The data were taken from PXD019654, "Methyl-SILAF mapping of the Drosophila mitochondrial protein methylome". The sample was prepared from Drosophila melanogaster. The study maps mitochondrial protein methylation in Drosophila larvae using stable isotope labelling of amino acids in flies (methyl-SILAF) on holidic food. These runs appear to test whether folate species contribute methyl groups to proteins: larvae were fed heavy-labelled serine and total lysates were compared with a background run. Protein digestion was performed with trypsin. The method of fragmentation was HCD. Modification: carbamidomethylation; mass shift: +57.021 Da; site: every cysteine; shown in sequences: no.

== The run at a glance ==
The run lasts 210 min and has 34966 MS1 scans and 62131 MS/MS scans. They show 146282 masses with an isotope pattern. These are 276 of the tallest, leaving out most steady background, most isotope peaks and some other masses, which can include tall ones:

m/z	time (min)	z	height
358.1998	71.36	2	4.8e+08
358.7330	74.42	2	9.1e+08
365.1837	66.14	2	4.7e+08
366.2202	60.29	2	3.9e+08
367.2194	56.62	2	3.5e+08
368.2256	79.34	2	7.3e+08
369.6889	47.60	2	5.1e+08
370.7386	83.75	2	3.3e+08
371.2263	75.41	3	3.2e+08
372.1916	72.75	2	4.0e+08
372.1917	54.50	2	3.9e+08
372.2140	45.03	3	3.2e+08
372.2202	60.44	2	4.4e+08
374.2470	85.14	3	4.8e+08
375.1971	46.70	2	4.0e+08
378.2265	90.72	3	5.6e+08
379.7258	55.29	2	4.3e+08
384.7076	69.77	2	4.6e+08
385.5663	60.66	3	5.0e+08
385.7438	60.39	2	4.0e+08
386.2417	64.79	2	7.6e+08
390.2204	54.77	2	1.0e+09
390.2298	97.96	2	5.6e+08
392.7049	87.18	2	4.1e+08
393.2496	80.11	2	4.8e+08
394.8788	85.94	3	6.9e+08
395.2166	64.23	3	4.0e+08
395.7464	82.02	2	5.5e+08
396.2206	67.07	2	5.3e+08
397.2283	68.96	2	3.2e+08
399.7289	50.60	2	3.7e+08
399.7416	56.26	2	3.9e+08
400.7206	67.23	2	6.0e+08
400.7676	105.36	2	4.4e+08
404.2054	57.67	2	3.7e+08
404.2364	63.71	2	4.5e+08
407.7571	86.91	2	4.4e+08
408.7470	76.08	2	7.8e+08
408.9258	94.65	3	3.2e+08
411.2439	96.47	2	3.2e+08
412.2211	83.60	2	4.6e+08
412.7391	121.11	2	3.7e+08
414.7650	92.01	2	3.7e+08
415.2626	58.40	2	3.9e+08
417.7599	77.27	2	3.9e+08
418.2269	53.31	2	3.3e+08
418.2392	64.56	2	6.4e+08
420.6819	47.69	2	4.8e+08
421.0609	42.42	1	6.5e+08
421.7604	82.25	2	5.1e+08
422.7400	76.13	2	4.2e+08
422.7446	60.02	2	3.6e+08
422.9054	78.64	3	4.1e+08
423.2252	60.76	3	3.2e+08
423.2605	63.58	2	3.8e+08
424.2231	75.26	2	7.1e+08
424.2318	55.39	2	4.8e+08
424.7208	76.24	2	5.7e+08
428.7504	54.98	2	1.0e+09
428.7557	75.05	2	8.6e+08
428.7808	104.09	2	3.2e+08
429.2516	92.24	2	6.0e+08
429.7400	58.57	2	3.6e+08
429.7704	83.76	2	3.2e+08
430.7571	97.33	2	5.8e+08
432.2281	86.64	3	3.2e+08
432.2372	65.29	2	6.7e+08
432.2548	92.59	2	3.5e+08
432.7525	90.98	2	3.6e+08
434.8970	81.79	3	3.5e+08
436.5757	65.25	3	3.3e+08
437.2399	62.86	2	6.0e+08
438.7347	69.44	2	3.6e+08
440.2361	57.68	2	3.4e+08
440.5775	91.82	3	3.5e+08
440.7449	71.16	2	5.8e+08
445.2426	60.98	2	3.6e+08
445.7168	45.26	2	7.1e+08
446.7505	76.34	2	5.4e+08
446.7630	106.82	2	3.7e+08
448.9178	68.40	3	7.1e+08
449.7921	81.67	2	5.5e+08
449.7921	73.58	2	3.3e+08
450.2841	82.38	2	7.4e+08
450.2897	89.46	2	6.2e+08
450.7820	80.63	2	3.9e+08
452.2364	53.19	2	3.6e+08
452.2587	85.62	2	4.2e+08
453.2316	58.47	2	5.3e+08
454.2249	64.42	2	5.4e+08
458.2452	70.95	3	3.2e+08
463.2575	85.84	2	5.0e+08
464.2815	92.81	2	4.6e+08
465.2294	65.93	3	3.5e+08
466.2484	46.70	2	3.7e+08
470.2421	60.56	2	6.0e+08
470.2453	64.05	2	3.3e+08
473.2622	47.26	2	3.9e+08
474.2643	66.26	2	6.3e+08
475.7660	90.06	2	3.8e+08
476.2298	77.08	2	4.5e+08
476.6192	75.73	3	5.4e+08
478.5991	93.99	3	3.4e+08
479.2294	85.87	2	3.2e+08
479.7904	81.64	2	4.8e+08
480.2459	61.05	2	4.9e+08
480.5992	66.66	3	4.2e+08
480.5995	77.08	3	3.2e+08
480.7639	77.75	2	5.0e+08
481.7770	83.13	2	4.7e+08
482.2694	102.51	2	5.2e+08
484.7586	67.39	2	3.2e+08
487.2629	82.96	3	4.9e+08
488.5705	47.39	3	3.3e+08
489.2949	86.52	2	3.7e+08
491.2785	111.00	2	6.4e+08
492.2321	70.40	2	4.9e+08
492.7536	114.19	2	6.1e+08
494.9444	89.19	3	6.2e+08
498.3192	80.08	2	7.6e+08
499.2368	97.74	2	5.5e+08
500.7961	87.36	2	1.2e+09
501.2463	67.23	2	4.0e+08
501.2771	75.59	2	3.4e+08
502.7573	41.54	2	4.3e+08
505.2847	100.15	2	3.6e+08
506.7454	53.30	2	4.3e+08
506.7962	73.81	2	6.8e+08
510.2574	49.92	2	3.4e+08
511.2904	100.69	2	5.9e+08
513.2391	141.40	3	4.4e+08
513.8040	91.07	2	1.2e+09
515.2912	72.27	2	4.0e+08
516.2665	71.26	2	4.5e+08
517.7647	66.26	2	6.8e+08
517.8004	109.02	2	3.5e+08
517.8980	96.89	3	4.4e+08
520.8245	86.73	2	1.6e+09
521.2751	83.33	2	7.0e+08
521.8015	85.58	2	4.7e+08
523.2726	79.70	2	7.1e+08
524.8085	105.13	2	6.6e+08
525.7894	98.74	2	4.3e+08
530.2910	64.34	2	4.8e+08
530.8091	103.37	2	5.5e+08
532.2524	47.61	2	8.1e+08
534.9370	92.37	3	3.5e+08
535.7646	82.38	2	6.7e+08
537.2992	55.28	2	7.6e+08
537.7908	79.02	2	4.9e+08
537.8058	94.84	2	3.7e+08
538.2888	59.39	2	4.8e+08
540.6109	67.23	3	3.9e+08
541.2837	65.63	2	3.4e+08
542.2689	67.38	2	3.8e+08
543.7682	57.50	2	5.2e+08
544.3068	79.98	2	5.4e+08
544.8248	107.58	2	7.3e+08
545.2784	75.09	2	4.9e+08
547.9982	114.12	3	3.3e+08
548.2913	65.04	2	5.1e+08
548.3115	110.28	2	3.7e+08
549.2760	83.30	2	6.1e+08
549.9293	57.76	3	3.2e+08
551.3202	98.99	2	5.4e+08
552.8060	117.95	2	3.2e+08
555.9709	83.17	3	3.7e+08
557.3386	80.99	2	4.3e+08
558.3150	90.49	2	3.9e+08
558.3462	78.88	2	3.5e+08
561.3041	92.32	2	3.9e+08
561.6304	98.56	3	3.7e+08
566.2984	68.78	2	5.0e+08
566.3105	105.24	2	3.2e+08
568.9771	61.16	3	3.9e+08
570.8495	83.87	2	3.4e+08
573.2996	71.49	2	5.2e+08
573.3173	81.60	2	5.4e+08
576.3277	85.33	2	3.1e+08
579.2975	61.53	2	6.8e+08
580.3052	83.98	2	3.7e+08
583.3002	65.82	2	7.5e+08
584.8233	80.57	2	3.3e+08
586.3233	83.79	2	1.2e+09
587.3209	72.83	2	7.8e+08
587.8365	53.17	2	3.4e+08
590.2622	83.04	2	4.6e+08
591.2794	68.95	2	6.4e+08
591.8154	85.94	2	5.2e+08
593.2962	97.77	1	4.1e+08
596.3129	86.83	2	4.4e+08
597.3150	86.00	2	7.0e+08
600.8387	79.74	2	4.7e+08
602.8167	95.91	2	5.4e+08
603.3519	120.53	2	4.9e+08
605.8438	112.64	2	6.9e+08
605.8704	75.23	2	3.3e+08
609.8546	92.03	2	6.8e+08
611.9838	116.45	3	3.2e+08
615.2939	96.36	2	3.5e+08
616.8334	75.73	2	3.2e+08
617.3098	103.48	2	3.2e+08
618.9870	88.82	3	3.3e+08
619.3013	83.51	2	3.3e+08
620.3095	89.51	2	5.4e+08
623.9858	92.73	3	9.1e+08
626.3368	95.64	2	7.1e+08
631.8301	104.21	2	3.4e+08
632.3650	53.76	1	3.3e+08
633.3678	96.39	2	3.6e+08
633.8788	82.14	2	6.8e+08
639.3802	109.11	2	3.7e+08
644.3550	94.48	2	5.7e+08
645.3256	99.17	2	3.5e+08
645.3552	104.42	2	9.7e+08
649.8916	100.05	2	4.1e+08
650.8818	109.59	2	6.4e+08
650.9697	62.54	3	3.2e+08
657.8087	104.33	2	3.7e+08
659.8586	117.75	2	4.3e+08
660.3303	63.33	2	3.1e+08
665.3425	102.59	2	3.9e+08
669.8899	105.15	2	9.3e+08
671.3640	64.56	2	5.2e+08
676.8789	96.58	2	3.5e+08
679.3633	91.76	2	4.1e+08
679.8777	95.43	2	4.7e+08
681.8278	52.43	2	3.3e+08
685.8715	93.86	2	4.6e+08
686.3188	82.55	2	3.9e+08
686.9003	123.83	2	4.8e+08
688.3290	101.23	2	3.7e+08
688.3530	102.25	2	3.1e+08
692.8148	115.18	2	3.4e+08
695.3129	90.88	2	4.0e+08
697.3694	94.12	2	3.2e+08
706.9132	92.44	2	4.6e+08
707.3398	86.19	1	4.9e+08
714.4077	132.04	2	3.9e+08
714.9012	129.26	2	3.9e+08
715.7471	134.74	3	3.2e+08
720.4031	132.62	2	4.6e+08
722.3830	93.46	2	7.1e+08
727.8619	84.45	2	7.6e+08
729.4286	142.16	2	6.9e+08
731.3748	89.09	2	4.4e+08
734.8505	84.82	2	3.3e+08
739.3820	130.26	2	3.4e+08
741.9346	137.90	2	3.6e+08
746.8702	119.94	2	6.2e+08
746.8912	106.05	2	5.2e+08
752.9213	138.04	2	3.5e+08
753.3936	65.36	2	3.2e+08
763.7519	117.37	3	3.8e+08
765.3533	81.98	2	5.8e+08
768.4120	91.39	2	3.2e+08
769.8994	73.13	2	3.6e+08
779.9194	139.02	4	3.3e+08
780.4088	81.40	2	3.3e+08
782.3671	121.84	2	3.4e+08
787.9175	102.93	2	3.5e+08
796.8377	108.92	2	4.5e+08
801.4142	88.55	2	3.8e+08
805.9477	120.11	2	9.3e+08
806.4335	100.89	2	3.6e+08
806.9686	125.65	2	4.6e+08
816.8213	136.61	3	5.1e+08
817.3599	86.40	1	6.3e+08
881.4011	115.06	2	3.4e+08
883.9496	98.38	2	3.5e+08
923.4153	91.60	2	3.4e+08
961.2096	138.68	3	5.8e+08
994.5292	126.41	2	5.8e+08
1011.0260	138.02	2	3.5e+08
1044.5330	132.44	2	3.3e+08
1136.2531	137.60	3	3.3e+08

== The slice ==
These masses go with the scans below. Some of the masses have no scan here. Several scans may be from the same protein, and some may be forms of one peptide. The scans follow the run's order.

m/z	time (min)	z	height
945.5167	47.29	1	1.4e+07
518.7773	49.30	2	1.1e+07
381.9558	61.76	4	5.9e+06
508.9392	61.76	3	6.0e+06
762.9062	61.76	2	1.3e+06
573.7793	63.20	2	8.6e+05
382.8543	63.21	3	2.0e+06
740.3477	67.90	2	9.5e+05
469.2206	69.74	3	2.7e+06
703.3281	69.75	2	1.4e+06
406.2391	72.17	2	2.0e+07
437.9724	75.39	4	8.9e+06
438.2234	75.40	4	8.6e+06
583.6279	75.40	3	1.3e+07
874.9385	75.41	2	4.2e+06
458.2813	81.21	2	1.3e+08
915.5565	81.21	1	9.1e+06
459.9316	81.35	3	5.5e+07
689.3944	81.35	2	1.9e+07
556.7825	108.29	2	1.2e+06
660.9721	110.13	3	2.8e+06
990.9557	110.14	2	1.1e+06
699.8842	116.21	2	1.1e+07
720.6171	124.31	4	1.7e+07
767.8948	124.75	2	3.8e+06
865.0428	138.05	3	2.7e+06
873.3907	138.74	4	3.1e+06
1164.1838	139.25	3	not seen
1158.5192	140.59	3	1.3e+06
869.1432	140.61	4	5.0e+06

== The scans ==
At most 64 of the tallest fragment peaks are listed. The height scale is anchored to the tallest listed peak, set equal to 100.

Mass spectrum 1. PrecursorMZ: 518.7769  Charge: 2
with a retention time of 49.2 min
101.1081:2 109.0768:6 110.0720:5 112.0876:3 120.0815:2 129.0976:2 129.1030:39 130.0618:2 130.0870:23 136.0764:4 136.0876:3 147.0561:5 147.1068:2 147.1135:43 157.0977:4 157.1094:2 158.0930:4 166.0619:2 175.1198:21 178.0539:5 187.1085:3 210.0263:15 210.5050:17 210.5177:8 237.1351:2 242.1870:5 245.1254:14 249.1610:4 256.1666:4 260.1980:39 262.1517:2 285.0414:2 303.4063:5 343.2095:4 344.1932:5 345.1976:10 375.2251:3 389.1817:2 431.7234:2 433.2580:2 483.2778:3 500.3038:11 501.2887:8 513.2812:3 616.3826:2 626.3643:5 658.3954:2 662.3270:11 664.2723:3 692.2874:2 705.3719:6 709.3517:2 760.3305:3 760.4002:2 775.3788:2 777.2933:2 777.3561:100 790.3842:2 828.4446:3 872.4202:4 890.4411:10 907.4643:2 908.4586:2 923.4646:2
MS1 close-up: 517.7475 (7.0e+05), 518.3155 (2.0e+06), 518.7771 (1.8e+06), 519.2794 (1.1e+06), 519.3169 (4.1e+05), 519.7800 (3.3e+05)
First choice: LYRNDDLK
ID confidence: firm
Annotation: 101.1081: imm. K | 112.0876: imm. R-NH3 | 129.1030: y(1)-H2O | 130.0870: y(1)-NH3 | 136.0764: imm. Y | 147.1135: y(1) | 242.1870: y(2)-H2O | 249.1610: a(2) | 260.1980: y(2) | 375.2251: y(3) | 389.1817: b(6)^2 | 433.2580: b(3) | 662.3270: b(5) | 760.3305: b(6)-NH3 | 760.4002: y(6) | 777.3561: b(6) | 890.4411: b(7) | 923.4646: y(7)

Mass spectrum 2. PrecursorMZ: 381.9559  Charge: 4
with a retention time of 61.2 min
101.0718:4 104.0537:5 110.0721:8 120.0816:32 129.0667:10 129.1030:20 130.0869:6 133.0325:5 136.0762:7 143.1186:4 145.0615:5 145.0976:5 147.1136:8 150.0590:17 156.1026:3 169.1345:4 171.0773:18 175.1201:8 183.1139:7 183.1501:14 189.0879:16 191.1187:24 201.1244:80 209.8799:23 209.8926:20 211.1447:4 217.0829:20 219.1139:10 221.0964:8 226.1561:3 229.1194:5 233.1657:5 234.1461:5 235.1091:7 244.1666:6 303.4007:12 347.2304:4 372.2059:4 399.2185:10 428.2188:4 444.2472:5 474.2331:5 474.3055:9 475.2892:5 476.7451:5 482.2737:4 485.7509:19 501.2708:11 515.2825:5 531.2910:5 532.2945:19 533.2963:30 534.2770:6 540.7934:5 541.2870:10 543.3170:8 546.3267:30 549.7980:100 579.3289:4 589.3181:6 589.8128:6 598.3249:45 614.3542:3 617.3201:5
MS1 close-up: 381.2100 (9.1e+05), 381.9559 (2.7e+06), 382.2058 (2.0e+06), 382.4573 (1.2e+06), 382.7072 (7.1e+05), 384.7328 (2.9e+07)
First choice: TDLPPIRDGCRPK
ID confidence: firm
Annotation: 129.1030: y(1)-H2O | 130.0869: y(1)-NH3 | 147.1136: y(1) | 189.0879: a(2) | 217.0829: b(2) | 226.1561: y(2)-H2O | 244.1666: y(2) | 399.2185: y(10)^3 | 482.2737: internal-PIRD | 501.2708: y(8)^2 | 540.7934: y(9)-H2O^2 | 541.2870: y(9)-NH3^2 | 549.7980: y(9)^2 | 579.3289: internal-PPIRD | 589.3181: y(10)-H2O^2 | 589.8128: y(10)-NH3^2 | 598.3249: y(10)^2 | 617.3201: y(5)

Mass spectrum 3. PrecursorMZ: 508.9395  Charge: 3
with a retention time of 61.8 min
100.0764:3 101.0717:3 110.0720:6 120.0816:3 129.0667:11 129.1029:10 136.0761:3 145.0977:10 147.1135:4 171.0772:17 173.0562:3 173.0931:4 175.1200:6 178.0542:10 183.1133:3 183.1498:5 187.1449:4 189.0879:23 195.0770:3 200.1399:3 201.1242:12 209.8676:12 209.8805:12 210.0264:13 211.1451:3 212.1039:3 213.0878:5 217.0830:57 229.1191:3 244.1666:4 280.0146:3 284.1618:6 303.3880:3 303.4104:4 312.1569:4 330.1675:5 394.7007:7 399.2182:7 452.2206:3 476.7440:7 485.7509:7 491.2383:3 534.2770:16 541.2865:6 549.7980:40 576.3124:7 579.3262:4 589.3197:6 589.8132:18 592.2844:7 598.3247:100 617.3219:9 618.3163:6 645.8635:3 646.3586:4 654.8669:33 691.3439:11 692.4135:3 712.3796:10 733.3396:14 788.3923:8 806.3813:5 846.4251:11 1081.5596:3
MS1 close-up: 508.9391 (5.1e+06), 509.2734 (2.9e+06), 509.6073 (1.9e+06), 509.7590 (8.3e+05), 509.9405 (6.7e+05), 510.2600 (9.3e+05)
The same neutral mass as scan 2, at another charge. Shared peaks include that scan's b(2), y(1), y(2), y(5), y(9)^2, y(10)^2 and y(10)^3.
First choice: TDLPPIRDGCRPK
ID confidence: firm
Annotation: 129.1029: y(1)-H2O | 147.1135: y(1) | 173.0562: internal-DG | 183.1498: internal-LP-CO | 189.0879: a(2) | 201.1242: internal-DL-CO | 211.1451: internal-LP | 217.0830: b(2) | 229.1191: internal-DL | 244.1666: y(2) | 312.1569: b(3)-H2O | 330.1675: b(3) | 399.2182: y(10)^3 | 541.2865: y(9)-NH3^2 | 549.7980: y(9)^2 | 579.3262: internal-PPIRD | 589.3197: y(10)-H2O^2 | 589.8132: y(10)-NH3^2 | 598.3247: y(10)^2 | 617.3219: y(5) | 645.8635: y(11)-H2O^2 | 646.3586: y(11)-NH3^2 | 654.8669: y(11)^2 | 712.3796: y(12)^2 | 1081.5596: y(9)-NH3

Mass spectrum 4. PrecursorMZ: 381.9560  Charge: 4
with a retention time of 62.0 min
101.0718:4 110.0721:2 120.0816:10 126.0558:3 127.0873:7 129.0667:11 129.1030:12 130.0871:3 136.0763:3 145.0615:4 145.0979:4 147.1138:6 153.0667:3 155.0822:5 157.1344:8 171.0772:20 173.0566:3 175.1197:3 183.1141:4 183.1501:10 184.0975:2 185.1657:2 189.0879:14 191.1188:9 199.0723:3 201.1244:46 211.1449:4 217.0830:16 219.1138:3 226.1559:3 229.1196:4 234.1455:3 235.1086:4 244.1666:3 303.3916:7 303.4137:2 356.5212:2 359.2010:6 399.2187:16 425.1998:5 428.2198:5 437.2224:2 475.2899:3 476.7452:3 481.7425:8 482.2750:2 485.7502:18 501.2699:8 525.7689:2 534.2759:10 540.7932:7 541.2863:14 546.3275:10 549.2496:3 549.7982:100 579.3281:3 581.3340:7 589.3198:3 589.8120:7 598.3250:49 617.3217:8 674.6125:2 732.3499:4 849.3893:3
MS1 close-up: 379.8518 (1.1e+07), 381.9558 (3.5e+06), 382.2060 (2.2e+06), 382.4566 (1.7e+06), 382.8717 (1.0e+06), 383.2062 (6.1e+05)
The same precursor as scan 2. Shared peaks include scan 2's b(2), y(1), y(2), y(5), y(8)^2, y(9)^2, y(10)^2 and y(10)^3.
First choice: TDLPPIRDGCRPK
ID confidence: firm
Annotation: 129.1030: y(1)-H2O | 130.0871: y(1)-NH3 | 145.0615: internal-DG-CO | 147.1138: y(1) | 173.0566: internal-DG | 183.1501: internal-LP-CO | 189.0879: a(2) | 199.0723: b(2)-H2O | 201.1244: internal-DL-CO | 211.1449: internal-LP | 217.0830: b(2) | 226.1559: y(2)-H2O | 229.1196: internal-DL | 244.1666: y(2) | 399.2187: y(10)^3 | 482.2750: internal-PIRD | 501.2699: y(8)^2 | 540.7932: y(9)-H2O^2 | 541.2863: y(9)-NH3^2 | 549.7982: y(9)^2 | 579.3281: internal-PPIRD | 589.3198: y(10)-H2O^2 | 589.8120: y(10)-NH3^2 | 598.3250: y(10)^2 | 617.3217: y(5) | 732.3499: y(6)

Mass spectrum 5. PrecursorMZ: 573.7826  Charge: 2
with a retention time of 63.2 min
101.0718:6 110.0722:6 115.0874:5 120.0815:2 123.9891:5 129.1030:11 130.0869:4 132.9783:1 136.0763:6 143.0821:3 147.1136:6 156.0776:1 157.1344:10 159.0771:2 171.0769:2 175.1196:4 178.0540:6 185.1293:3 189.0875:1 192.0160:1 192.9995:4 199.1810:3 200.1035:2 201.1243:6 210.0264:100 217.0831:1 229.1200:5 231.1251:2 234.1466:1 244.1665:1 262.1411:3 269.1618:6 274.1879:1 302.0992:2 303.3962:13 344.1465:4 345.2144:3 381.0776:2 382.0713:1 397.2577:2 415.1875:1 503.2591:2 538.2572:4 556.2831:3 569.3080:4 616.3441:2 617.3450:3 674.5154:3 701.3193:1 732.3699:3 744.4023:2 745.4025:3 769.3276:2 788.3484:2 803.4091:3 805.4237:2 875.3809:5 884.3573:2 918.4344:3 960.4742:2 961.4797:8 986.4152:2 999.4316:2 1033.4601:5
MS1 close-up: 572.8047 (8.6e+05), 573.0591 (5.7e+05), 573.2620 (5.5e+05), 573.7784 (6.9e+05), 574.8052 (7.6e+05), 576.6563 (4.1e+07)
First choice: IDDAYGDKHL
ID confidence: good
Annotation: 110.0722: imm. H | 136.0763: imm. Y | 201.1243: a(2) | 229.1200: b(2) | 269.1618: y(2) | 344.1465: b(3) | 397.2577: y(3) | 415.1875: b(4) | 569.3080: y(5) | 732.3699: y(6) | 803.4091: y(7) | 918.4344: y(8) | 1033.4601: y(9)

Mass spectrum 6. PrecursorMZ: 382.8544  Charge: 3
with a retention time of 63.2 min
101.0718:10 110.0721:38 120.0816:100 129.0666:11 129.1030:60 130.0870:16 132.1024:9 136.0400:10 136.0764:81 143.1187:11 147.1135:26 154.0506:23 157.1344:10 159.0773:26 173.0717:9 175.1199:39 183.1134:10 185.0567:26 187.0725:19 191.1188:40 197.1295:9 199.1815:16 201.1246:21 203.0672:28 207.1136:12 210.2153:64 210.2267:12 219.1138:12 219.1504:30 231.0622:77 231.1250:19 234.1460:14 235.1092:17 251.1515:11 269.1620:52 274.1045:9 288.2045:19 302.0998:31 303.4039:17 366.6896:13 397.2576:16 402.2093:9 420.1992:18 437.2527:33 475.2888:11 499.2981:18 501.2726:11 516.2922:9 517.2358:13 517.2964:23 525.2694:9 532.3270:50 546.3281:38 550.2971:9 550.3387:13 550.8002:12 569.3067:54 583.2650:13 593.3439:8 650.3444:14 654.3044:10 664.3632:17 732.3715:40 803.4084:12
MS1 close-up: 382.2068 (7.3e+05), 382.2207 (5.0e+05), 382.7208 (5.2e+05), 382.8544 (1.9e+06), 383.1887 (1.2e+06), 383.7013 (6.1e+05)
The same neutral mass as scan 5, in a different charge state and at about the same time. Recurring here: that scan's y(2), y(3), y(5), y(6) and y(7).
First choice: IDDAYGDKHL
ID confidence: firm
Annotation: 110.0721: imm. H | 132.1024: y(1) | 136.0764: imm. Y | 201.1246: a(2) | 251.1515: y(2)-H2O | 269.1620: y(2) | 302.0998: internal-DDA | 366.6896: y(6)^2 | 397.2576: y(3) | 402.2093: y(7)^2 | 517.2358: y(9)^2 | 569.3067: y(5) | 732.3715: y(6) | 803.4084: y(7)

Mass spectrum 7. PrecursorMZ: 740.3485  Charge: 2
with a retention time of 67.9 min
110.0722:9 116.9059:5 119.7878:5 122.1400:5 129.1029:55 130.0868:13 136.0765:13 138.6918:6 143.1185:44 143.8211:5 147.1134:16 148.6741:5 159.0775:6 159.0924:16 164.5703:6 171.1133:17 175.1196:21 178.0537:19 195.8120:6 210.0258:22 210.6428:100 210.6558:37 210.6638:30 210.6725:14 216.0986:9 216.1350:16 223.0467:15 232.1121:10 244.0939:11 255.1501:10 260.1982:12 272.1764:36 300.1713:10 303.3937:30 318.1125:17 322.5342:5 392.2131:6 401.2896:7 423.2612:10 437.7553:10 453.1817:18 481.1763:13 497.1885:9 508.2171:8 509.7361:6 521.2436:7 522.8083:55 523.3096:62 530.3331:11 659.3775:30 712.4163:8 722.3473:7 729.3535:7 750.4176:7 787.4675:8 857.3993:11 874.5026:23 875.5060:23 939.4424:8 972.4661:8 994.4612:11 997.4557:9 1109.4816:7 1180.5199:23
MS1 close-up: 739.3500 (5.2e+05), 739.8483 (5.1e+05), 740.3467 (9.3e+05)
First choice: WIADHSENLSGTK with a sodium ion in place of a proton (+21.982 Da); the site is not settled
ID confidence: tentative
Annotation: 110.0722: imm. H | 129.1029: y(1)-H2O | 130.0868: y(1)-NH3 | 147.1134: y(1) | 159.0924: imm. W | 272.1764: a(2) | 300.1713: b(2) | 392.2131: y(4) | 857.3993: y(8) | 994.4612: y(9) | 1109.4816: y(10) | 1180.5199: y(11)

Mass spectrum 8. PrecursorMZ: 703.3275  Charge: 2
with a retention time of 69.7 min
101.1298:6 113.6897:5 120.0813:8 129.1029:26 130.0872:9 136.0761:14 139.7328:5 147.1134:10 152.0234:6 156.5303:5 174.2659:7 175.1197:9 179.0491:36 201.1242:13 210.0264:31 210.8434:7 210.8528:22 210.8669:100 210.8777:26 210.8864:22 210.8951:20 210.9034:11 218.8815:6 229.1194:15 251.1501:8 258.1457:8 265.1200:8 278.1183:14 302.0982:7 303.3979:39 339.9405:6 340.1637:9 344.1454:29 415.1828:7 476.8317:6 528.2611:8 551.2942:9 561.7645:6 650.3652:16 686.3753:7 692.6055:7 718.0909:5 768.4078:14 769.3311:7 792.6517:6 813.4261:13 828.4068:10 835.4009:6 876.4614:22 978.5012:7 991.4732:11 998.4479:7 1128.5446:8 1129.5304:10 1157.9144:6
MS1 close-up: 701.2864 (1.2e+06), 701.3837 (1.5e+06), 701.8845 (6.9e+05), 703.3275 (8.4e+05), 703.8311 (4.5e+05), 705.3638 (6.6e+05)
Relative to scan 5, the neutral mass is about 259.09 Da heavier. The peaks in common include that scan's b(2), b(3) and b(4). Shifted by that mass: that scan's y(2) to 528.2611 (y(4) here), y(5) to 828.4068 (y(7) here), y(6) to 991.4732 (y(8) here).
First choice: IDDAYGDKHLVC
ID confidence: firm
Annotation: 136.0761: imm. Y | 179.0491: y(1) | 201.1242: a(2) | 229.1194: b(2) | 278.1183: y(2) | 302.0982: internal-DDA | 344.1454: b(3) | 415.1828: b(4) | 528.2611: y(4) | 828.4068: y(7) | 991.4732: y(8) | 1128.5446: b(10)

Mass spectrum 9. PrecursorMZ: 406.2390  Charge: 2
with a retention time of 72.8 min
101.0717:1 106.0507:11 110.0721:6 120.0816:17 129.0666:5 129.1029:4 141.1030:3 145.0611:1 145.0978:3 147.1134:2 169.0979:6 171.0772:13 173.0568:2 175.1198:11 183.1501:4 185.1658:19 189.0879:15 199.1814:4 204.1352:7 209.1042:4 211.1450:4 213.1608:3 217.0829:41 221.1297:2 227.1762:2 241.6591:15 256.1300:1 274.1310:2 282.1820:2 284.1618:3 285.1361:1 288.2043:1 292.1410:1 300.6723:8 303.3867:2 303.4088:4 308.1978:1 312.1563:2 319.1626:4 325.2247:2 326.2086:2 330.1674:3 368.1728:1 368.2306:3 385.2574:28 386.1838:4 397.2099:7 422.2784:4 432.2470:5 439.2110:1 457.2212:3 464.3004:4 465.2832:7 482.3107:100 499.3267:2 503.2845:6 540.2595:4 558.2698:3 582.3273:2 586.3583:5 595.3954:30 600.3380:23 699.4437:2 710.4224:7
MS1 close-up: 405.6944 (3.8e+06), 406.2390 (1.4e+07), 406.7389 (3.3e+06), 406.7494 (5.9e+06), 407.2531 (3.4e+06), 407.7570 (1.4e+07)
Against scan 3, the neutral mass is about 713.33 Da lighter. The peaks in common include that scan's b(2) and b(3). Moved by the same mass, divided by the ion's charge: that scan's y(10)^2 to 241.6591 (y(4)^2 here).
First choice: TDLPPIR
ID confidence: firm
Annotation: 175.1198: y(1) | 183.1501: internal-LP-CO | 189.0879: a(2) | 211.1450: internal-LP | 217.0829: b(2) | 241.6591: y(4)^2 | 288.2043: y(2) | 308.1978: internal-LPP | 312.1563: b(3)-H2O | 330.1674: b(3) | 368.2306: y(3)-NH3 | 385.2574: y(3) | 464.3004: y(4)-H2O | 465.2832: y(4)-NH3 | 482.3107: y(4) | 595.3954: y(5) | 710.4224: y(6)

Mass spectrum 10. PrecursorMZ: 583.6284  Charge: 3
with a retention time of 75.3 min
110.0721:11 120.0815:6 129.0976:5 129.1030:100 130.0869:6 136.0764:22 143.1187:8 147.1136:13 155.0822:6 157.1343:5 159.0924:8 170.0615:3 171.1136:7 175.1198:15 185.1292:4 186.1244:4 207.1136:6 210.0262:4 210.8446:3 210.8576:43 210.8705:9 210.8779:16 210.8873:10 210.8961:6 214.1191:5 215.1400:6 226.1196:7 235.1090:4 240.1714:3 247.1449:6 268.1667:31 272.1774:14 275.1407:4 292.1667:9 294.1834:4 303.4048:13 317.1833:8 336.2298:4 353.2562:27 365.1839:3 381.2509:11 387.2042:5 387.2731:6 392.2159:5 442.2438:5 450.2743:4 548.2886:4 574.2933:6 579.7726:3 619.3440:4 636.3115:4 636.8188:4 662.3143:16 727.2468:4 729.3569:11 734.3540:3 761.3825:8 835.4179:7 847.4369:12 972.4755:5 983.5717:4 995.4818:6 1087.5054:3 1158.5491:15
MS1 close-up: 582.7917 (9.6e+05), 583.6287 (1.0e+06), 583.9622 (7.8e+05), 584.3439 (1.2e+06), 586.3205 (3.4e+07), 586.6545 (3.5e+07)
First choice: YKWIADHSENLSGTK
ID confidence: firm
Annotation: 110.0721: imm. H | 129.1030: y(1)-H2O | 130.0869: y(1)-NH3 | 136.0764: imm. Y | 147.1136: y(1) | 159.0924: imm. W | 275.1407: b(2)-NH3 | 292.1667: b(2) | 392.2159: y(4) | 579.7726: y(11)^2 | 619.3440: y(6) | 636.3115: y(12)^2 | 636.8188: y(12)^2 13C | 729.3569: y(13)^2 | 835.4179: y(8) | 972.4755: y(9) | 1087.5054: y(10) | 1158.5491: y(11)

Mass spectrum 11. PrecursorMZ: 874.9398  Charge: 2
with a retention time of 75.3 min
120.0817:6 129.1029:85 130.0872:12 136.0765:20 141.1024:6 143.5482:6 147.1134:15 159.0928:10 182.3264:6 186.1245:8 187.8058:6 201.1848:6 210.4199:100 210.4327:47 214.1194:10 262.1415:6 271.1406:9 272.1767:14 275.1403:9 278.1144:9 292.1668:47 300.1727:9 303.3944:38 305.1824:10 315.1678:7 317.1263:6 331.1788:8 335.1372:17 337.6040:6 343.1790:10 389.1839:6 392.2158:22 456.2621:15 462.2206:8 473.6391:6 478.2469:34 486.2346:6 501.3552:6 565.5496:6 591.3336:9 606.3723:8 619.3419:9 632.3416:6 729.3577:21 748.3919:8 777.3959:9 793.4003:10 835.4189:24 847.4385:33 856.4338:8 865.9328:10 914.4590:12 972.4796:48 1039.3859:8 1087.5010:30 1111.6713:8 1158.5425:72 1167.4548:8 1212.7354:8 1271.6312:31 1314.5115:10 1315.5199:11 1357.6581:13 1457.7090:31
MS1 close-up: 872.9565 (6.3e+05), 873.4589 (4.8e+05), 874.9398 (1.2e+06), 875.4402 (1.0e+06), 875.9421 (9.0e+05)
The same neutral mass as scan 10, in a different charge state and at about the same time. Shared peaks include that scan's y(1), y(4), y(6), y(8), y(9), y(10), y(11) and y(13)^2.
First choice: YKWIADHSENLSGTK
ID confidence: firm
Annotation: 129.1029: y(1)-H2O | 130.0872: y(1)-NH3 | 136.0765: imm. Y | 147.1134: y(1) | 159.0928: imm. W | 272.1767: internal-WI-CO | 275.1403: b(2)-NH3 | 292.1668: b(2) | 300.1727: internal-WI | 305.1824: y(3) | 315.1678: internal-NLS | 392.2158: y(4) | 478.2469: b(3) | 486.2346: internal-WIAD | 591.3336: b(4) | 619.3419: y(6) | 729.3577: y(13)^2 | 748.3919: y(7) | 777.3959: b(6) | 793.4003: y(14)^2 | 835.4189: y(8) | 865.9328: precursor-H2O^2 | 914.4590: b(7) | 972.4796: y(9) | 1087.5010: y(10) | 1158.5425: y(11) | 1271.6312: y(12) | 1357.6581: b(11) | 1457.7090: y(13)
Likely interfering peptide: YNGVFQECCQAEDK, charge 2, m/z 874.36; its peaks: 262.1415: y(2) | 278.1144: b(2) | 335.1372: b(3) | 462.2206: y(4) | 1039.3859: y(8) | 1314.5115: y(10)

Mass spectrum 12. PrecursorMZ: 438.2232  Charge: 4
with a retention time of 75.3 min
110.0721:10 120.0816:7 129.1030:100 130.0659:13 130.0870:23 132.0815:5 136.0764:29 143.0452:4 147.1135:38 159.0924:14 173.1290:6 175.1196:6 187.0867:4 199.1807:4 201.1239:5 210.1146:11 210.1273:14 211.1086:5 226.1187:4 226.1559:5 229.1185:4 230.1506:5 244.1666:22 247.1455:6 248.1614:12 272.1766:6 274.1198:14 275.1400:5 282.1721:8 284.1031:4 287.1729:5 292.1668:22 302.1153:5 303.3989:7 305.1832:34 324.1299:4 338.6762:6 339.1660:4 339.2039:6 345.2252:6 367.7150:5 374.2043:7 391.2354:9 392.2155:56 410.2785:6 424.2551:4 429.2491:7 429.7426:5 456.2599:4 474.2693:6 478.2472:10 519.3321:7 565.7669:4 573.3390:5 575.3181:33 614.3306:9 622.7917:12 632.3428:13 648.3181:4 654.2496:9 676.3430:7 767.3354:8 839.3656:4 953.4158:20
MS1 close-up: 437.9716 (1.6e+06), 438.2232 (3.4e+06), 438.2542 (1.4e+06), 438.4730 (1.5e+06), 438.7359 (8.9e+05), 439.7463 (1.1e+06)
First choice: YKWIADHSENLSGTK as its M+1 isotope
ID confidence: firm
Annotation: 110.0721: imm. H | 129.1030: y(1)-H2O | 130.0870: y(1)-NH3 | 136.0764: imm. Y | 147.1135: y(1) | 159.0924: imm. W | 230.1506: y(2)-H2O | 248.1614: y(2) | 275.1400: b(2)-NH3 | 287.1729: y(3)-H2O | 292.1668: b(2) | 305.1832: y(3) | 324.1299: internal-ADH | 374.2043: y(4)-H2O | 392.2155: y(4) | 478.2472: b(3) | 565.7669: b(9)^2 | 622.7917: b(10)^2

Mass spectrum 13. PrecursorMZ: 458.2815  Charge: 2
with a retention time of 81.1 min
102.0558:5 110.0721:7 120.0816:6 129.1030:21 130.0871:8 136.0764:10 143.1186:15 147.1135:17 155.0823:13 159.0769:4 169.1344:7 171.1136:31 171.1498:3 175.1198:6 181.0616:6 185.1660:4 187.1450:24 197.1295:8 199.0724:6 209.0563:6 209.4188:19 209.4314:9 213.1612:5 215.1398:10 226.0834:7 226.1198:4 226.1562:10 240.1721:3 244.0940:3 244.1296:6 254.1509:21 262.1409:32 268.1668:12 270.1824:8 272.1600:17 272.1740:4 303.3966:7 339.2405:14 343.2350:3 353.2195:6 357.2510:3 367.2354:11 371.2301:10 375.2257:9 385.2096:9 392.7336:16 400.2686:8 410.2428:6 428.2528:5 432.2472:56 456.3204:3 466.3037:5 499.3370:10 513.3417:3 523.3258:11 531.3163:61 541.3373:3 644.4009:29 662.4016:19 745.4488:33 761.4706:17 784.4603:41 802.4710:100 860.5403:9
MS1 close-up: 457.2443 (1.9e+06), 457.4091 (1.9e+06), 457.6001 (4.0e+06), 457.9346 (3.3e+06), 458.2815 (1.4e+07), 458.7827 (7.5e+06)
First choice: IGTLVGIDK
ID confidence: firm
Annotation: 129.1030: y(1)-H2O | 130.0871: y(1)-NH3 | 143.1186: a(2) | 147.1135: y(1) | 159.0769: internal-GT | 171.1136: b(2) | 185.1660: internal-LV-CO | 187.1450: internal-TL-CO | 197.1295: internal-TL-H2O | 213.1612: internal-LV | 215.1398: internal-TL | 244.1296: y(2)-H2O | 254.1509: b(3)-H2O | 262.1409: y(2) | 270.1824: internal-LVG | 272.1600: b(3) | 367.2354: b(4)-H2O | 371.2301: internal-GTLV | 375.2257: y(3) | 385.2096: internal-VGID | 392.7336: y(8)-H2O^2 | 432.2472: y(4) | 466.3037: b(5)-H2O | 513.3417: a(6) | 523.3258: b(6)-H2O | 531.3163: y(5) | 541.3373: b(6) | 644.4009: y(6) | 745.4488: y(7) | 784.4603: y(8)-H2O | 802.4710: y(8)
Likely interfering peptide: ENPGIVVYVKPR, charge 3, m/z 457.60; its peaks: 175.1198: y(1) | 244.0940: b(2) | 272.1740: y(2) | 400.2686: y(3) | 499.3370: y(4) | 662.4016: y(5) | 761.4706: y(6) | 860.5403: y(7)

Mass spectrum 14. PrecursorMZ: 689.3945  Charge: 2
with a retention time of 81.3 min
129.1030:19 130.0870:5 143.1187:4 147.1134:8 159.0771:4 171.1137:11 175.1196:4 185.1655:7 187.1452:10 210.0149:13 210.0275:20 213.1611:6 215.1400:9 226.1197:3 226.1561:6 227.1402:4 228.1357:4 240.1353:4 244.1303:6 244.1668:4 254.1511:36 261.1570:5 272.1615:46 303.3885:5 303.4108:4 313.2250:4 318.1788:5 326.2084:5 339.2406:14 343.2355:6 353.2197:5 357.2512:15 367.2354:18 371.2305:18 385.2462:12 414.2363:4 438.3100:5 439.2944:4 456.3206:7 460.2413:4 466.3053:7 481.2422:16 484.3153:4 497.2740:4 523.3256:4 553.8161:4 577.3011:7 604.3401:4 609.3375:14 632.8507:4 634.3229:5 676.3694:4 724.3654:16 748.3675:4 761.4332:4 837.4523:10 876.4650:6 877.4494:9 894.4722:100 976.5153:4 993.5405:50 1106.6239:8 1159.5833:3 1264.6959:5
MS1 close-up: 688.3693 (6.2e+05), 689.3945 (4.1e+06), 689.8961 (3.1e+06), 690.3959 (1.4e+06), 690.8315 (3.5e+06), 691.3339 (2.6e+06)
Against scan 13, the neutral mass is about 462.23 Da heavier. The peaks in common include scan 13's b(2), b(3) and y(1). Moved by the same mass: that scan's y(2) to 724.3654 (y(6) here), y(3) to 837.4523 (y(7) here), y(4) to 894.4722 (y(8) here), y(5) to 993.5405 (y(9) here), y(6) to 1106.6239 (y(10) here).
First choice: IGTLVGIDKYGNK
ID confidence: firm
Annotation: 129.1030: y(1)-H2O | 130.0870: y(1)-NH3 | 143.1187: a(2) | 147.1134: y(1) | 159.0771: internal-GT | 171.1137: b(2) | 185.1655: internal-LV-CO | 187.1452: internal-TL-CO | 213.1611: internal-LV | 215.1400: internal-TL | 244.1303: y(2)-NH3 | 244.1668: a(3) | 254.1511: b(3)-H2O | 261.1570: y(2) | 272.1615: b(3) | 318.1788: y(3) | 357.2512: a(4) | 367.2354: b(4)-H2O | 371.2305: internal-GTLV | 385.2462: b(4) | 414.2363: internal-GIDK | 456.3206: a(5) | 466.3053: b(5)-H2O | 481.2422: y(4) | 484.3153: b(5) | 497.2740: y(9)^2 | 523.3256: b(6)-H2O | 553.8161: y(10)^2 | 604.3401: y(11)^2 | 609.3375: y(5) | 632.8507: y(12)^2 | 724.3654: y(6) | 837.4523: y(7) | 876.4650: y(8)-H2O | 877.4494: y(8)-NH3 | 894.4722: y(8) | 976.5153: y(9)-NH3 | 993.5405: y(9) | 1106.6239: y(10) | 1264.6959: y(12)

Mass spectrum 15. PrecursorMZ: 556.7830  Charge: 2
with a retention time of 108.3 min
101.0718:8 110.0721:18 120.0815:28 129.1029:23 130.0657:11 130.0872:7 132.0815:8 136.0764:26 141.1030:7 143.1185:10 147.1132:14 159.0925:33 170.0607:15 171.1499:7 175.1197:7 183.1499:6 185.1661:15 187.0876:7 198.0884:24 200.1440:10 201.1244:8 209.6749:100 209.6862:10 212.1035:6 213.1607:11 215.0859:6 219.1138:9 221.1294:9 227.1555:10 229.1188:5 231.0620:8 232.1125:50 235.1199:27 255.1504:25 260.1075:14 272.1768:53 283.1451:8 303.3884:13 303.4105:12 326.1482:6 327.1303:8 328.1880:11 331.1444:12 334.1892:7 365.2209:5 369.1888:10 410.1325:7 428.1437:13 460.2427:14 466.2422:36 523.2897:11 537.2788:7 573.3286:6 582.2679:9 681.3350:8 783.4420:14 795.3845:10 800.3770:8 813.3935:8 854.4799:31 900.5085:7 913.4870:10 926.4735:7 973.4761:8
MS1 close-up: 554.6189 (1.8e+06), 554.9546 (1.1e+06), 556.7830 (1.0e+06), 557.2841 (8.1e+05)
First choice: WIEFAPHVN
ID confidence: good
Annotation: 110.0721: imm. H | 120.0815: imm. F | 159.0925: imm. W | 272.1768: a(2) | 334.1892: internal-PHV | 369.1888: y(3) | 466.2422: y(4) | 537.2788: y(5) | 795.3845: y(7)-H2O | 813.3935: y(7) | 926.4735: y(8)

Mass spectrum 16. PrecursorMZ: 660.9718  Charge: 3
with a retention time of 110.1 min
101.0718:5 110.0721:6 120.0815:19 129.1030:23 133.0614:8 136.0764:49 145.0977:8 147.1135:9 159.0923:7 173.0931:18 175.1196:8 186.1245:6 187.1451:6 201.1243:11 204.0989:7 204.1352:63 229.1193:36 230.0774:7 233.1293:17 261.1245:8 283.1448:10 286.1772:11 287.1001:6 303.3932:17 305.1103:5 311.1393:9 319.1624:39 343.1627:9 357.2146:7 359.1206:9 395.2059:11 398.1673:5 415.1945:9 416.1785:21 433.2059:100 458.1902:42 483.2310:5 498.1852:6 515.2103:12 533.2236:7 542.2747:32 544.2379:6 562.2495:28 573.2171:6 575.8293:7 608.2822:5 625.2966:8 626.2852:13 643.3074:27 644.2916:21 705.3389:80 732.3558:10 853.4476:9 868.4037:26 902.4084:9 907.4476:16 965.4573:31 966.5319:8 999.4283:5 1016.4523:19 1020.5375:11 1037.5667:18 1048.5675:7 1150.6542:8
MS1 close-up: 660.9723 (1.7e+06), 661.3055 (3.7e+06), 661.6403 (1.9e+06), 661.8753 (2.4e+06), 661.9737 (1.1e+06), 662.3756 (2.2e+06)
First choice: YGNKYFENPYYFYGR
ID confidence: firm
Annotation: 120.0815: imm. F | 136.0764: imm. Y | 175.1196: y(1) | 395.2059: y(3) | 483.2310: y(7)^2 | 542.2747: y(4) | 608.2822: b(5)-H2O | 705.3389: y(5) | 868.4037: y(6) | 902.4084: b(7) | 965.4573: y(7) | 999.4283: b(8)-NH3 | 1016.4523: b(8)

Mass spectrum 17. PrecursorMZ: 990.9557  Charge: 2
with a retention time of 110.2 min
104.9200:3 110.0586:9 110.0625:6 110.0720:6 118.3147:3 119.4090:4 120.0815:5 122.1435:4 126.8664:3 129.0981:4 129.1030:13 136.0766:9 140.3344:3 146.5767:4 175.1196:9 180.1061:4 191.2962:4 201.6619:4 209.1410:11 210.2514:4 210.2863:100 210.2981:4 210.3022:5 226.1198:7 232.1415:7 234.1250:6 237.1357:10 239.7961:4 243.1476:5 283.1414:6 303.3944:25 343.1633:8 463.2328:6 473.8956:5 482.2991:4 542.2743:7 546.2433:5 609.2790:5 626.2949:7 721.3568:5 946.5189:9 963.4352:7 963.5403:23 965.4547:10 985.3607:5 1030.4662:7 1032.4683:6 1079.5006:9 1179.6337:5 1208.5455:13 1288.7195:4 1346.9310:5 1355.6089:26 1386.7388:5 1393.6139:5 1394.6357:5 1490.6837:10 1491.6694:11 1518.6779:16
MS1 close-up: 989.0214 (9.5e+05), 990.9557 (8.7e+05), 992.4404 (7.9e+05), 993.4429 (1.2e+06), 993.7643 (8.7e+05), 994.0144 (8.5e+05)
Same neutral mass as scan 16, at another charge and at about the same time. Shared peaks include that scan's y(1), y(4) and y(7).
First choice: YGNKYFENPYYFYGR
ID confidence: firm
Annotation: 120.0815: imm. F | 136.0766: imm. Y | 175.1196: y(1) | 232.1415: y(2) | 463.2328: b(4) | 542.2743: y(4) | 626.2949: b(5) | 965.4547: y(7) | 1079.5006: y(8) | 1208.5455: y(9) | 1355.6089: y(10) | 1518.6779: y(11)

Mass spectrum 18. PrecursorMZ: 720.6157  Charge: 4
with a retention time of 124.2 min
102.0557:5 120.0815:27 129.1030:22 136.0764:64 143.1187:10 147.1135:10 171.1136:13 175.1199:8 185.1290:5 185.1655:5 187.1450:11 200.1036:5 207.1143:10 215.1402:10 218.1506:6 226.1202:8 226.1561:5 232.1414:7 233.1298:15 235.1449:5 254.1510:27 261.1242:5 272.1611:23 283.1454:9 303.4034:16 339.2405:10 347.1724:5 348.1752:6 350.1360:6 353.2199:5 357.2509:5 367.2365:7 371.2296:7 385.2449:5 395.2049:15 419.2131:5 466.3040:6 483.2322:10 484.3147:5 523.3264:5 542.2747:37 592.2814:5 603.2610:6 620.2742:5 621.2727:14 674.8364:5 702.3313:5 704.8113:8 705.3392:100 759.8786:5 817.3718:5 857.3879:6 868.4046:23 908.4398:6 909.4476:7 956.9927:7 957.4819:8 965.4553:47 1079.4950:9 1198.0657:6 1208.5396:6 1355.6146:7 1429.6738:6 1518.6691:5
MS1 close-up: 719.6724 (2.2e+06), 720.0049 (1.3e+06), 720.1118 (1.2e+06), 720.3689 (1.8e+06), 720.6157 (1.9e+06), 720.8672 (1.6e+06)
First choice: IGTLVGIDKYGNKYFENPYYFYGR as its M+2 isotope
ID confidence: fair
Runners-up: IGTLVGIDKYGN[+0.9840]KYFENPYYFYGR as its M+1 isotope [speculative]
Annotation (best match): 102.0557: imm. E | 120.0815: imm. F | 136.0764: imm. Y | 143.1187: a(2) | 171.1136: b(2) | 175.1199: y(1) | 187.1450: internal-TL-CO | 215.1402: internal-TL | 232.1414: y(2) | 233.1298: internal-PY-CO | 254.1510: b(3)-H2O | 261.1242: internal-PY | 272.1611: b(3) | 357.2509: a(4) | 367.2365: b(4)-H2O | 371.2296: internal-GTLV | 385.2449: b(4) | 395.2049: y(3) | 466.3040: b(5)-H2O | 483.2322: y(7)^2 | 484.3147: b(5) | 523.3264: b(6)-H2O | 542.2747: y(4) | 705.3392: y(5) | 868.4046: y(6) | 956.9927: b(17)^2 | 965.4553: y(7) | 1079.4950: y(8) | 1208.5396: y(9) | 1355.6146: y(10) | 1518.6691: y(11)

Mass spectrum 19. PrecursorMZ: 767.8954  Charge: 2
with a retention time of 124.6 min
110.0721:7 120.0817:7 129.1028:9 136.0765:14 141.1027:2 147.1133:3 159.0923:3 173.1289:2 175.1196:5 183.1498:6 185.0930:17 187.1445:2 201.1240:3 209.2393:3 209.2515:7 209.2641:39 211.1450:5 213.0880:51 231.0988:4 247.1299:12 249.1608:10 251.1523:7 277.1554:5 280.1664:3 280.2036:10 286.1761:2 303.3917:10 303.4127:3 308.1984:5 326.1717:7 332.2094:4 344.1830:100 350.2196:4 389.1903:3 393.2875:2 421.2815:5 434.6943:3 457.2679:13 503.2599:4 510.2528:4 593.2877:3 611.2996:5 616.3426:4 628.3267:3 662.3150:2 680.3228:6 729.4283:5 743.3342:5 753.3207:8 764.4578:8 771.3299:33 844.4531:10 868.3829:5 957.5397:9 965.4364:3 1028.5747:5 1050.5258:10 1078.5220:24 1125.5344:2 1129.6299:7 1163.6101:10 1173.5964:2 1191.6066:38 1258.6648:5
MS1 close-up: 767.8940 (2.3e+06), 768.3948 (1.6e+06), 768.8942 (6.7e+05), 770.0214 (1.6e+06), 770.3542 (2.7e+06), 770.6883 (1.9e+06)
First choice: HLVCTCPPILPDL
ID confidence: firm
Annotation: 110.0721: imm. H | 183.1498: internal-PI-CO | 185.0930: internal-PD-CO | 211.1450: internal-PI | 213.0880: internal-PD | 247.1299: y(2) | 251.1523: b(2) | 308.1984: internal-PPI | 326.1717: y(3)-H2O | 332.2094: b(3)-H2O | 344.1830: y(3) | 350.2196: b(3) | 421.2815: internal-PPIL | 434.6943: b(7)^2 | 457.2679: y(4) | 510.2528: b(4) | 593.2877: b(5)-H2O | 611.2996: b(5) | 743.3342: a(6) | 753.3207: b(6)-H2O | 764.4578: y(7) | 771.3299: b(6) | 868.3829: b(7) | 965.4364: b(8) | 1050.5258: a(9) | 1078.5220: b(9) | 1163.6101: a(10) | 1173.5964: b(10)-H2O | 1191.6066: b(10)

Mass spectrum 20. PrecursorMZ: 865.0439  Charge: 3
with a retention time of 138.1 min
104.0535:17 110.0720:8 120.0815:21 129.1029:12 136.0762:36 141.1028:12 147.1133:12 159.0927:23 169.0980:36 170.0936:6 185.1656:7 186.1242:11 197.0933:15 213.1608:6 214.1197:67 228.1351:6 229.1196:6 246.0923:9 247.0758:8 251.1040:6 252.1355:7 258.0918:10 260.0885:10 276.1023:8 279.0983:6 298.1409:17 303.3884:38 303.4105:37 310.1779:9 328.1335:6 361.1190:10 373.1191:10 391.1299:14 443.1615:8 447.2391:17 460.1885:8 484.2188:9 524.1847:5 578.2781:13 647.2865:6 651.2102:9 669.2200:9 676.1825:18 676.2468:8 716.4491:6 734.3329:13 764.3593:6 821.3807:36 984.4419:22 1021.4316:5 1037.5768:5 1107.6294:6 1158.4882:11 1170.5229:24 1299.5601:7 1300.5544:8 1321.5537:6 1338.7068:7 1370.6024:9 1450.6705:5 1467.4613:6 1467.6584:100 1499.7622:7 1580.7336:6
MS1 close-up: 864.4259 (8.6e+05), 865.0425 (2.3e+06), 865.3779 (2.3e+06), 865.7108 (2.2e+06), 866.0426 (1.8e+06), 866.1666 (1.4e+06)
First choice: VNMDYDGSMIPAEWYGWMHYK
ID confidence: firm
Annotation: 104.0535: imm. M | 110.0720: imm. H | 129.1029: y(1)-H2O | 136.0762: imm. Y | 141.1028: internal-PA-CO | 147.1133: y(1) | 159.0927: imm. W | 169.0980: internal-PA | 186.1242: a(2) | 197.0933: b(2)-NH3 | 214.1197: b(2) | 246.0923: internal-NM | 247.0758: internal-MD | 251.1040: internal-DY-CO | 258.0918: internal-GSM-H2O | 260.0885: internal-DGS | 276.1023: internal-GSM | 279.0983: internal-DY | 298.1409: internal-PAE | 310.1779: y(2) | 328.1335: b(3)-NH3 | 361.1190: internal-NMD | 391.1299: internal-DGSM | 443.1615: b(4)-NH3 | 447.2391: y(3) | 460.1885: b(4) | 484.2188: internal-PAEW | 524.1847: internal-NMDY | 578.2781: y(4) | 647.2865: internal-PAEWY | 734.3329: y(11)^2 | 764.3593: y(5) | 821.3807: y(6) | 984.4419: y(7) | 1170.5229: y(8) | 1299.5601: y(9) | 1300.5544: y(9) 13C | 1370.6024: y(10) | 1467.6584: y(11) | 1580.7336: y(12)

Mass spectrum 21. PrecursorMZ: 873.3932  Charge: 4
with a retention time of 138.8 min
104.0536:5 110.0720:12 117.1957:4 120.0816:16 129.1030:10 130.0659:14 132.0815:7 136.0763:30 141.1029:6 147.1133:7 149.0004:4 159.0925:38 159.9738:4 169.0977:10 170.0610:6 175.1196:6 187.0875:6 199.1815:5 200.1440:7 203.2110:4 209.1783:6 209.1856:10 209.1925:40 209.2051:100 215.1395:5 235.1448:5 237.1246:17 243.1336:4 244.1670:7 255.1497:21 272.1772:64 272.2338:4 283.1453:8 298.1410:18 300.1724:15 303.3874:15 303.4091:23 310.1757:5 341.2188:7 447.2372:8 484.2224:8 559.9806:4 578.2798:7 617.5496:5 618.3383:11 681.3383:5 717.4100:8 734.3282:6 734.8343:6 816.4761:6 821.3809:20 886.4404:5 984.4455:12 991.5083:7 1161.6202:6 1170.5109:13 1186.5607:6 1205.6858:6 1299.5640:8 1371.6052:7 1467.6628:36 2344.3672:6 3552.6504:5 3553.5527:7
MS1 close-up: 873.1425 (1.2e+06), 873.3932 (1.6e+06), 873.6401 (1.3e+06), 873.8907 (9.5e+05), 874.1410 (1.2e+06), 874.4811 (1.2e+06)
First choice: WIEFAPHVNM[+15.9949]DYDGSMIPAEWYGWMHYK as its M+1 isotope
ID confidence: tentative
Runners-up: WIEFAPHVNMDYDGSM[+15.9949]IPAEWYGWMHYK as its M+1 isotope [tentative]
Annotation (best match): 104.0536: imm. M | 110.0720: imm. H | 120.0816: imm. F | 129.1030: y(1)-H2O | 136.0763: imm. Y | 147.1133: y(1) | 159.0925: imm. W | 272.1772: a(2) | 298.1410: internal-PAE | 300.1724: b(2) | 310.1757: y(2) | 447.2372: y(3) | 484.2224: internal-PAEW | 578.2798: y(4) | 734.3282: y(11)^2 | 734.8343: y(11)^2 13C | 821.3809: y(6) | 984.4455: y(7) | 1170.5109: y(8) | 1299.5640: y(9) | 1467.6628: y(11)

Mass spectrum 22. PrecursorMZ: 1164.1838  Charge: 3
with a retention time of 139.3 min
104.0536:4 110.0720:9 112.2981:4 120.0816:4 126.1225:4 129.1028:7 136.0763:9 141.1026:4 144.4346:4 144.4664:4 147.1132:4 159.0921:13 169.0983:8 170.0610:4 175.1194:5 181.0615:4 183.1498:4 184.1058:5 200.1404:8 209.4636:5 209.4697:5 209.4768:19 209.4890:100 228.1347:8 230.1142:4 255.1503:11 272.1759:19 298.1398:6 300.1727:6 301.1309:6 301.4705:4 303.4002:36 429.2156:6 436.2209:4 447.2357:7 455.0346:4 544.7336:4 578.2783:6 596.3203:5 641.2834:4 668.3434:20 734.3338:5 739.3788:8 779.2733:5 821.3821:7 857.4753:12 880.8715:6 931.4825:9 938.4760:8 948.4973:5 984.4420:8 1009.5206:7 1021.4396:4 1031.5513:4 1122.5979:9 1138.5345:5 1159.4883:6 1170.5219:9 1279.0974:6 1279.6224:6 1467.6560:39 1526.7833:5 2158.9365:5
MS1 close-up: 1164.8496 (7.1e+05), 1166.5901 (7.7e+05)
First choice: WIEFAPHVNM[+15.9949]DYDGSMIPAEWYGWMHYK as its M+1 isotope
ID confidence: tentative
Runners-up: WIEFAPHVNMDYDGSM[+15.9949]IPAEWYGWMHYK as its M+1 isotope [speculative]
Annotation (best match): 104.0536: imm. M | 110.0720: imm. H | 120.0816: imm. F | 129.1028: y(1)-H2O | 136.0763: imm. Y | 147.1132: y(1) | 159.0921: imm. W | 272.1759: a(2) | 298.1398: internal-PAE | 300.1727: b(2) | 429.2156: b(3) | 447.2357: y(3) | 578.2783: y(4) | 641.2834: y(9)-H2O^2 | 734.3338: y(11)^2 | 821.3821: y(6) | 880.8715: b(15)-H2O^2 | 984.4420: y(7) | 1170.5219: y(8) | 1467.6560: y(11)

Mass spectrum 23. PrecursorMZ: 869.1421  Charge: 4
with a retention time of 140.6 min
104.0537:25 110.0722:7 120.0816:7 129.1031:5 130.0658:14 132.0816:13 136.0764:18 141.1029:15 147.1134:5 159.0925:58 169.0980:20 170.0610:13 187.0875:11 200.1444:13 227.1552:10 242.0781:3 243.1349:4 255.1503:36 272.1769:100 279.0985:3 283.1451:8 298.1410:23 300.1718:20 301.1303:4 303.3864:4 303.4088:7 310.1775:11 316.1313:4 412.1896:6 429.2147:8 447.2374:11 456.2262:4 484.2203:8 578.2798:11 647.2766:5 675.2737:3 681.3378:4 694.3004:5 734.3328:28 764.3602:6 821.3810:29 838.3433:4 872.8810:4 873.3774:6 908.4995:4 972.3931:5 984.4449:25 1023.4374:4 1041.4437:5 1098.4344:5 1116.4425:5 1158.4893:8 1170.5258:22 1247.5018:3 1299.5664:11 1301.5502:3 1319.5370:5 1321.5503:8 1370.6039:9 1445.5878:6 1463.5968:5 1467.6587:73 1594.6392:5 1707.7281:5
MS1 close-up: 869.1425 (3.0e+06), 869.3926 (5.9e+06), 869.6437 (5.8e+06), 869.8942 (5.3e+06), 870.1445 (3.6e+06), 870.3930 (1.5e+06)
Relative to scan 20, this peptide measures about 880.43 Da heavier. Recurring here: scan 20's y(5), y(6), y(7), y(8), y(9), y(10), y(11) and y(11)^2.
First choice: WIEFAPHVNMDYDGSMIPAEWYGWMHYK
ID confidence: firm
Annotation: 104.0537: imm. M | 110.0722: imm. H | 120.0816: imm. F | 129.1031: y(1)-H2O | 136.0764: imm. Y | 141.1029: internal-AP-CO | 147.1134: y(1) | 159.0925: imm. W | 169.0980: internal-AP | 243.1349: internal-IE | 272.1769: a(2) | 279.0985: internal-DY | 298.1410: internal-PAE | 300.1718: b(2) | 301.1303: internal-HY | 310.1775: y(2) | 316.1313: internal-EW | 429.2147: b(3) | 447.2374: y(3) | 484.2203: internal-PAEW | 578.2798: y(4) | 694.3004: internal-PHVNMD | 734.3328: y(11)^2 | 764.3602: y(5) | 821.3810: y(6) | 872.8810: b(15)-H2O^2 | 873.3774: b(15)-NH3^2 | 984.4449: y(7) | 1170.5258: y(8) | 1299.5664: y(9) | 1370.6039: y(10) | 1467.6587: y(11)

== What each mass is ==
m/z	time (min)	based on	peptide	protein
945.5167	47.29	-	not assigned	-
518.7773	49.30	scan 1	LYRNDDLK	ND-B17.2
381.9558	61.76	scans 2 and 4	TDLPPIRDGCRPK	ND-B17.2
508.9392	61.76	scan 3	TDLPPIRDGCRPK	ND-B17.2
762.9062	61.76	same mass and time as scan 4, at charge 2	TDLPPIRDGCRPK	ND-B17.2
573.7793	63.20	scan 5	IDDAYGDKHL	Gldc
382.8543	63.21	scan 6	IDDAYGDKHL	Gldc
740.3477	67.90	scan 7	WIADHSENLSGTK with a sodium ion in place of a proton (+21.982 Da); the site is not settled (only a guess)	ND-B17.2, if the peptide is right
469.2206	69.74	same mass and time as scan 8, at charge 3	IDDAYGDKHLVC	Gldc
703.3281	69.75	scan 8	IDDAYGDKHLVC	Gldc
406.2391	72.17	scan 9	TDLPPIR	ND-B17.2
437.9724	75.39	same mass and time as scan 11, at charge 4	YKWIADHSENLSGTK	ND-B17.2
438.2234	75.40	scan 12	YKWIADHSENLSGTK as its M+1 isotope	ND-B17.2
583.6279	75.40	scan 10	YKWIADHSENLSGTK	ND-B17.2
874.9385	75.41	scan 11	YKWIADHSENLSGTK	ND-B17.2
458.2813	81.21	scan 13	IGTLVGIDK	ND-B17.2
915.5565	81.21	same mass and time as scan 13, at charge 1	IGTLVGIDK	ND-B17.2
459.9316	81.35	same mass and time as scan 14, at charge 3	IGTLVGIDKYGNK	ND-B17.2
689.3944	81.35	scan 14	IGTLVGIDKYGNK	ND-B17.2
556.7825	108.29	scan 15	WIEFAPHVN	ND-B17.2
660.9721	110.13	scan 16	YGNKYFENPYYFYGR	ND-B17.2
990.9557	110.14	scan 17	YGNKYFENPYYFYGR	ND-B17.2
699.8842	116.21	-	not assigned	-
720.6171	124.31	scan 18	IGTLVGIDKYGNKYFENPYYFYGR as its M+2 isotope (uncertain)	ND-B17.2
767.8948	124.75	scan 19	HLVCTCPPILPDL	Gldc
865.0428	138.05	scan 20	VNMDYDGSMIPAEWYGWMHYK	ND-B17.2
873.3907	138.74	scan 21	WIEFAPHVNM[+15.9949]DYDGSMIPAEWYGWMHYK as its M+1 isotope (site uncertain)	ND-B17.2
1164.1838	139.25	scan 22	WIEFAPHVNM[+15.9949]DYDGSMIPAEWYGWMHYK as its M+1 isotope (site uncertain)	ND-B17.2
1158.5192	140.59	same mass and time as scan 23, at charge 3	WIEFAPHVNMDYDGSMIPAEWYGWMHYK	ND-B17.2
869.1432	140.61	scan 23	WIEFAPHVNMDYDGSMIPAEWYGWMHYK	ND-B17.2

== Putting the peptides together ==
- Scans 1, 2, 3, 4, 9, 10, 11, 12, 13, 14, 15, 16, 17, 18, 20, 21, 22 and 23: 11 peptides of NADH dehydrogenase [ubiquinone] 1 alpha subcomplex subunit 12 (ND-B17.2, Q9VQD7). These scans cover residues 30-61 and 64-119 of its 142 residues. Scan 7 may belong here too.
- Scans 5, 6, 8 and 19: 3 peptides of Glycine cleavage system P protein (Gldc, Q9VH09). These scans cover residues 965-985 of its 985 residues.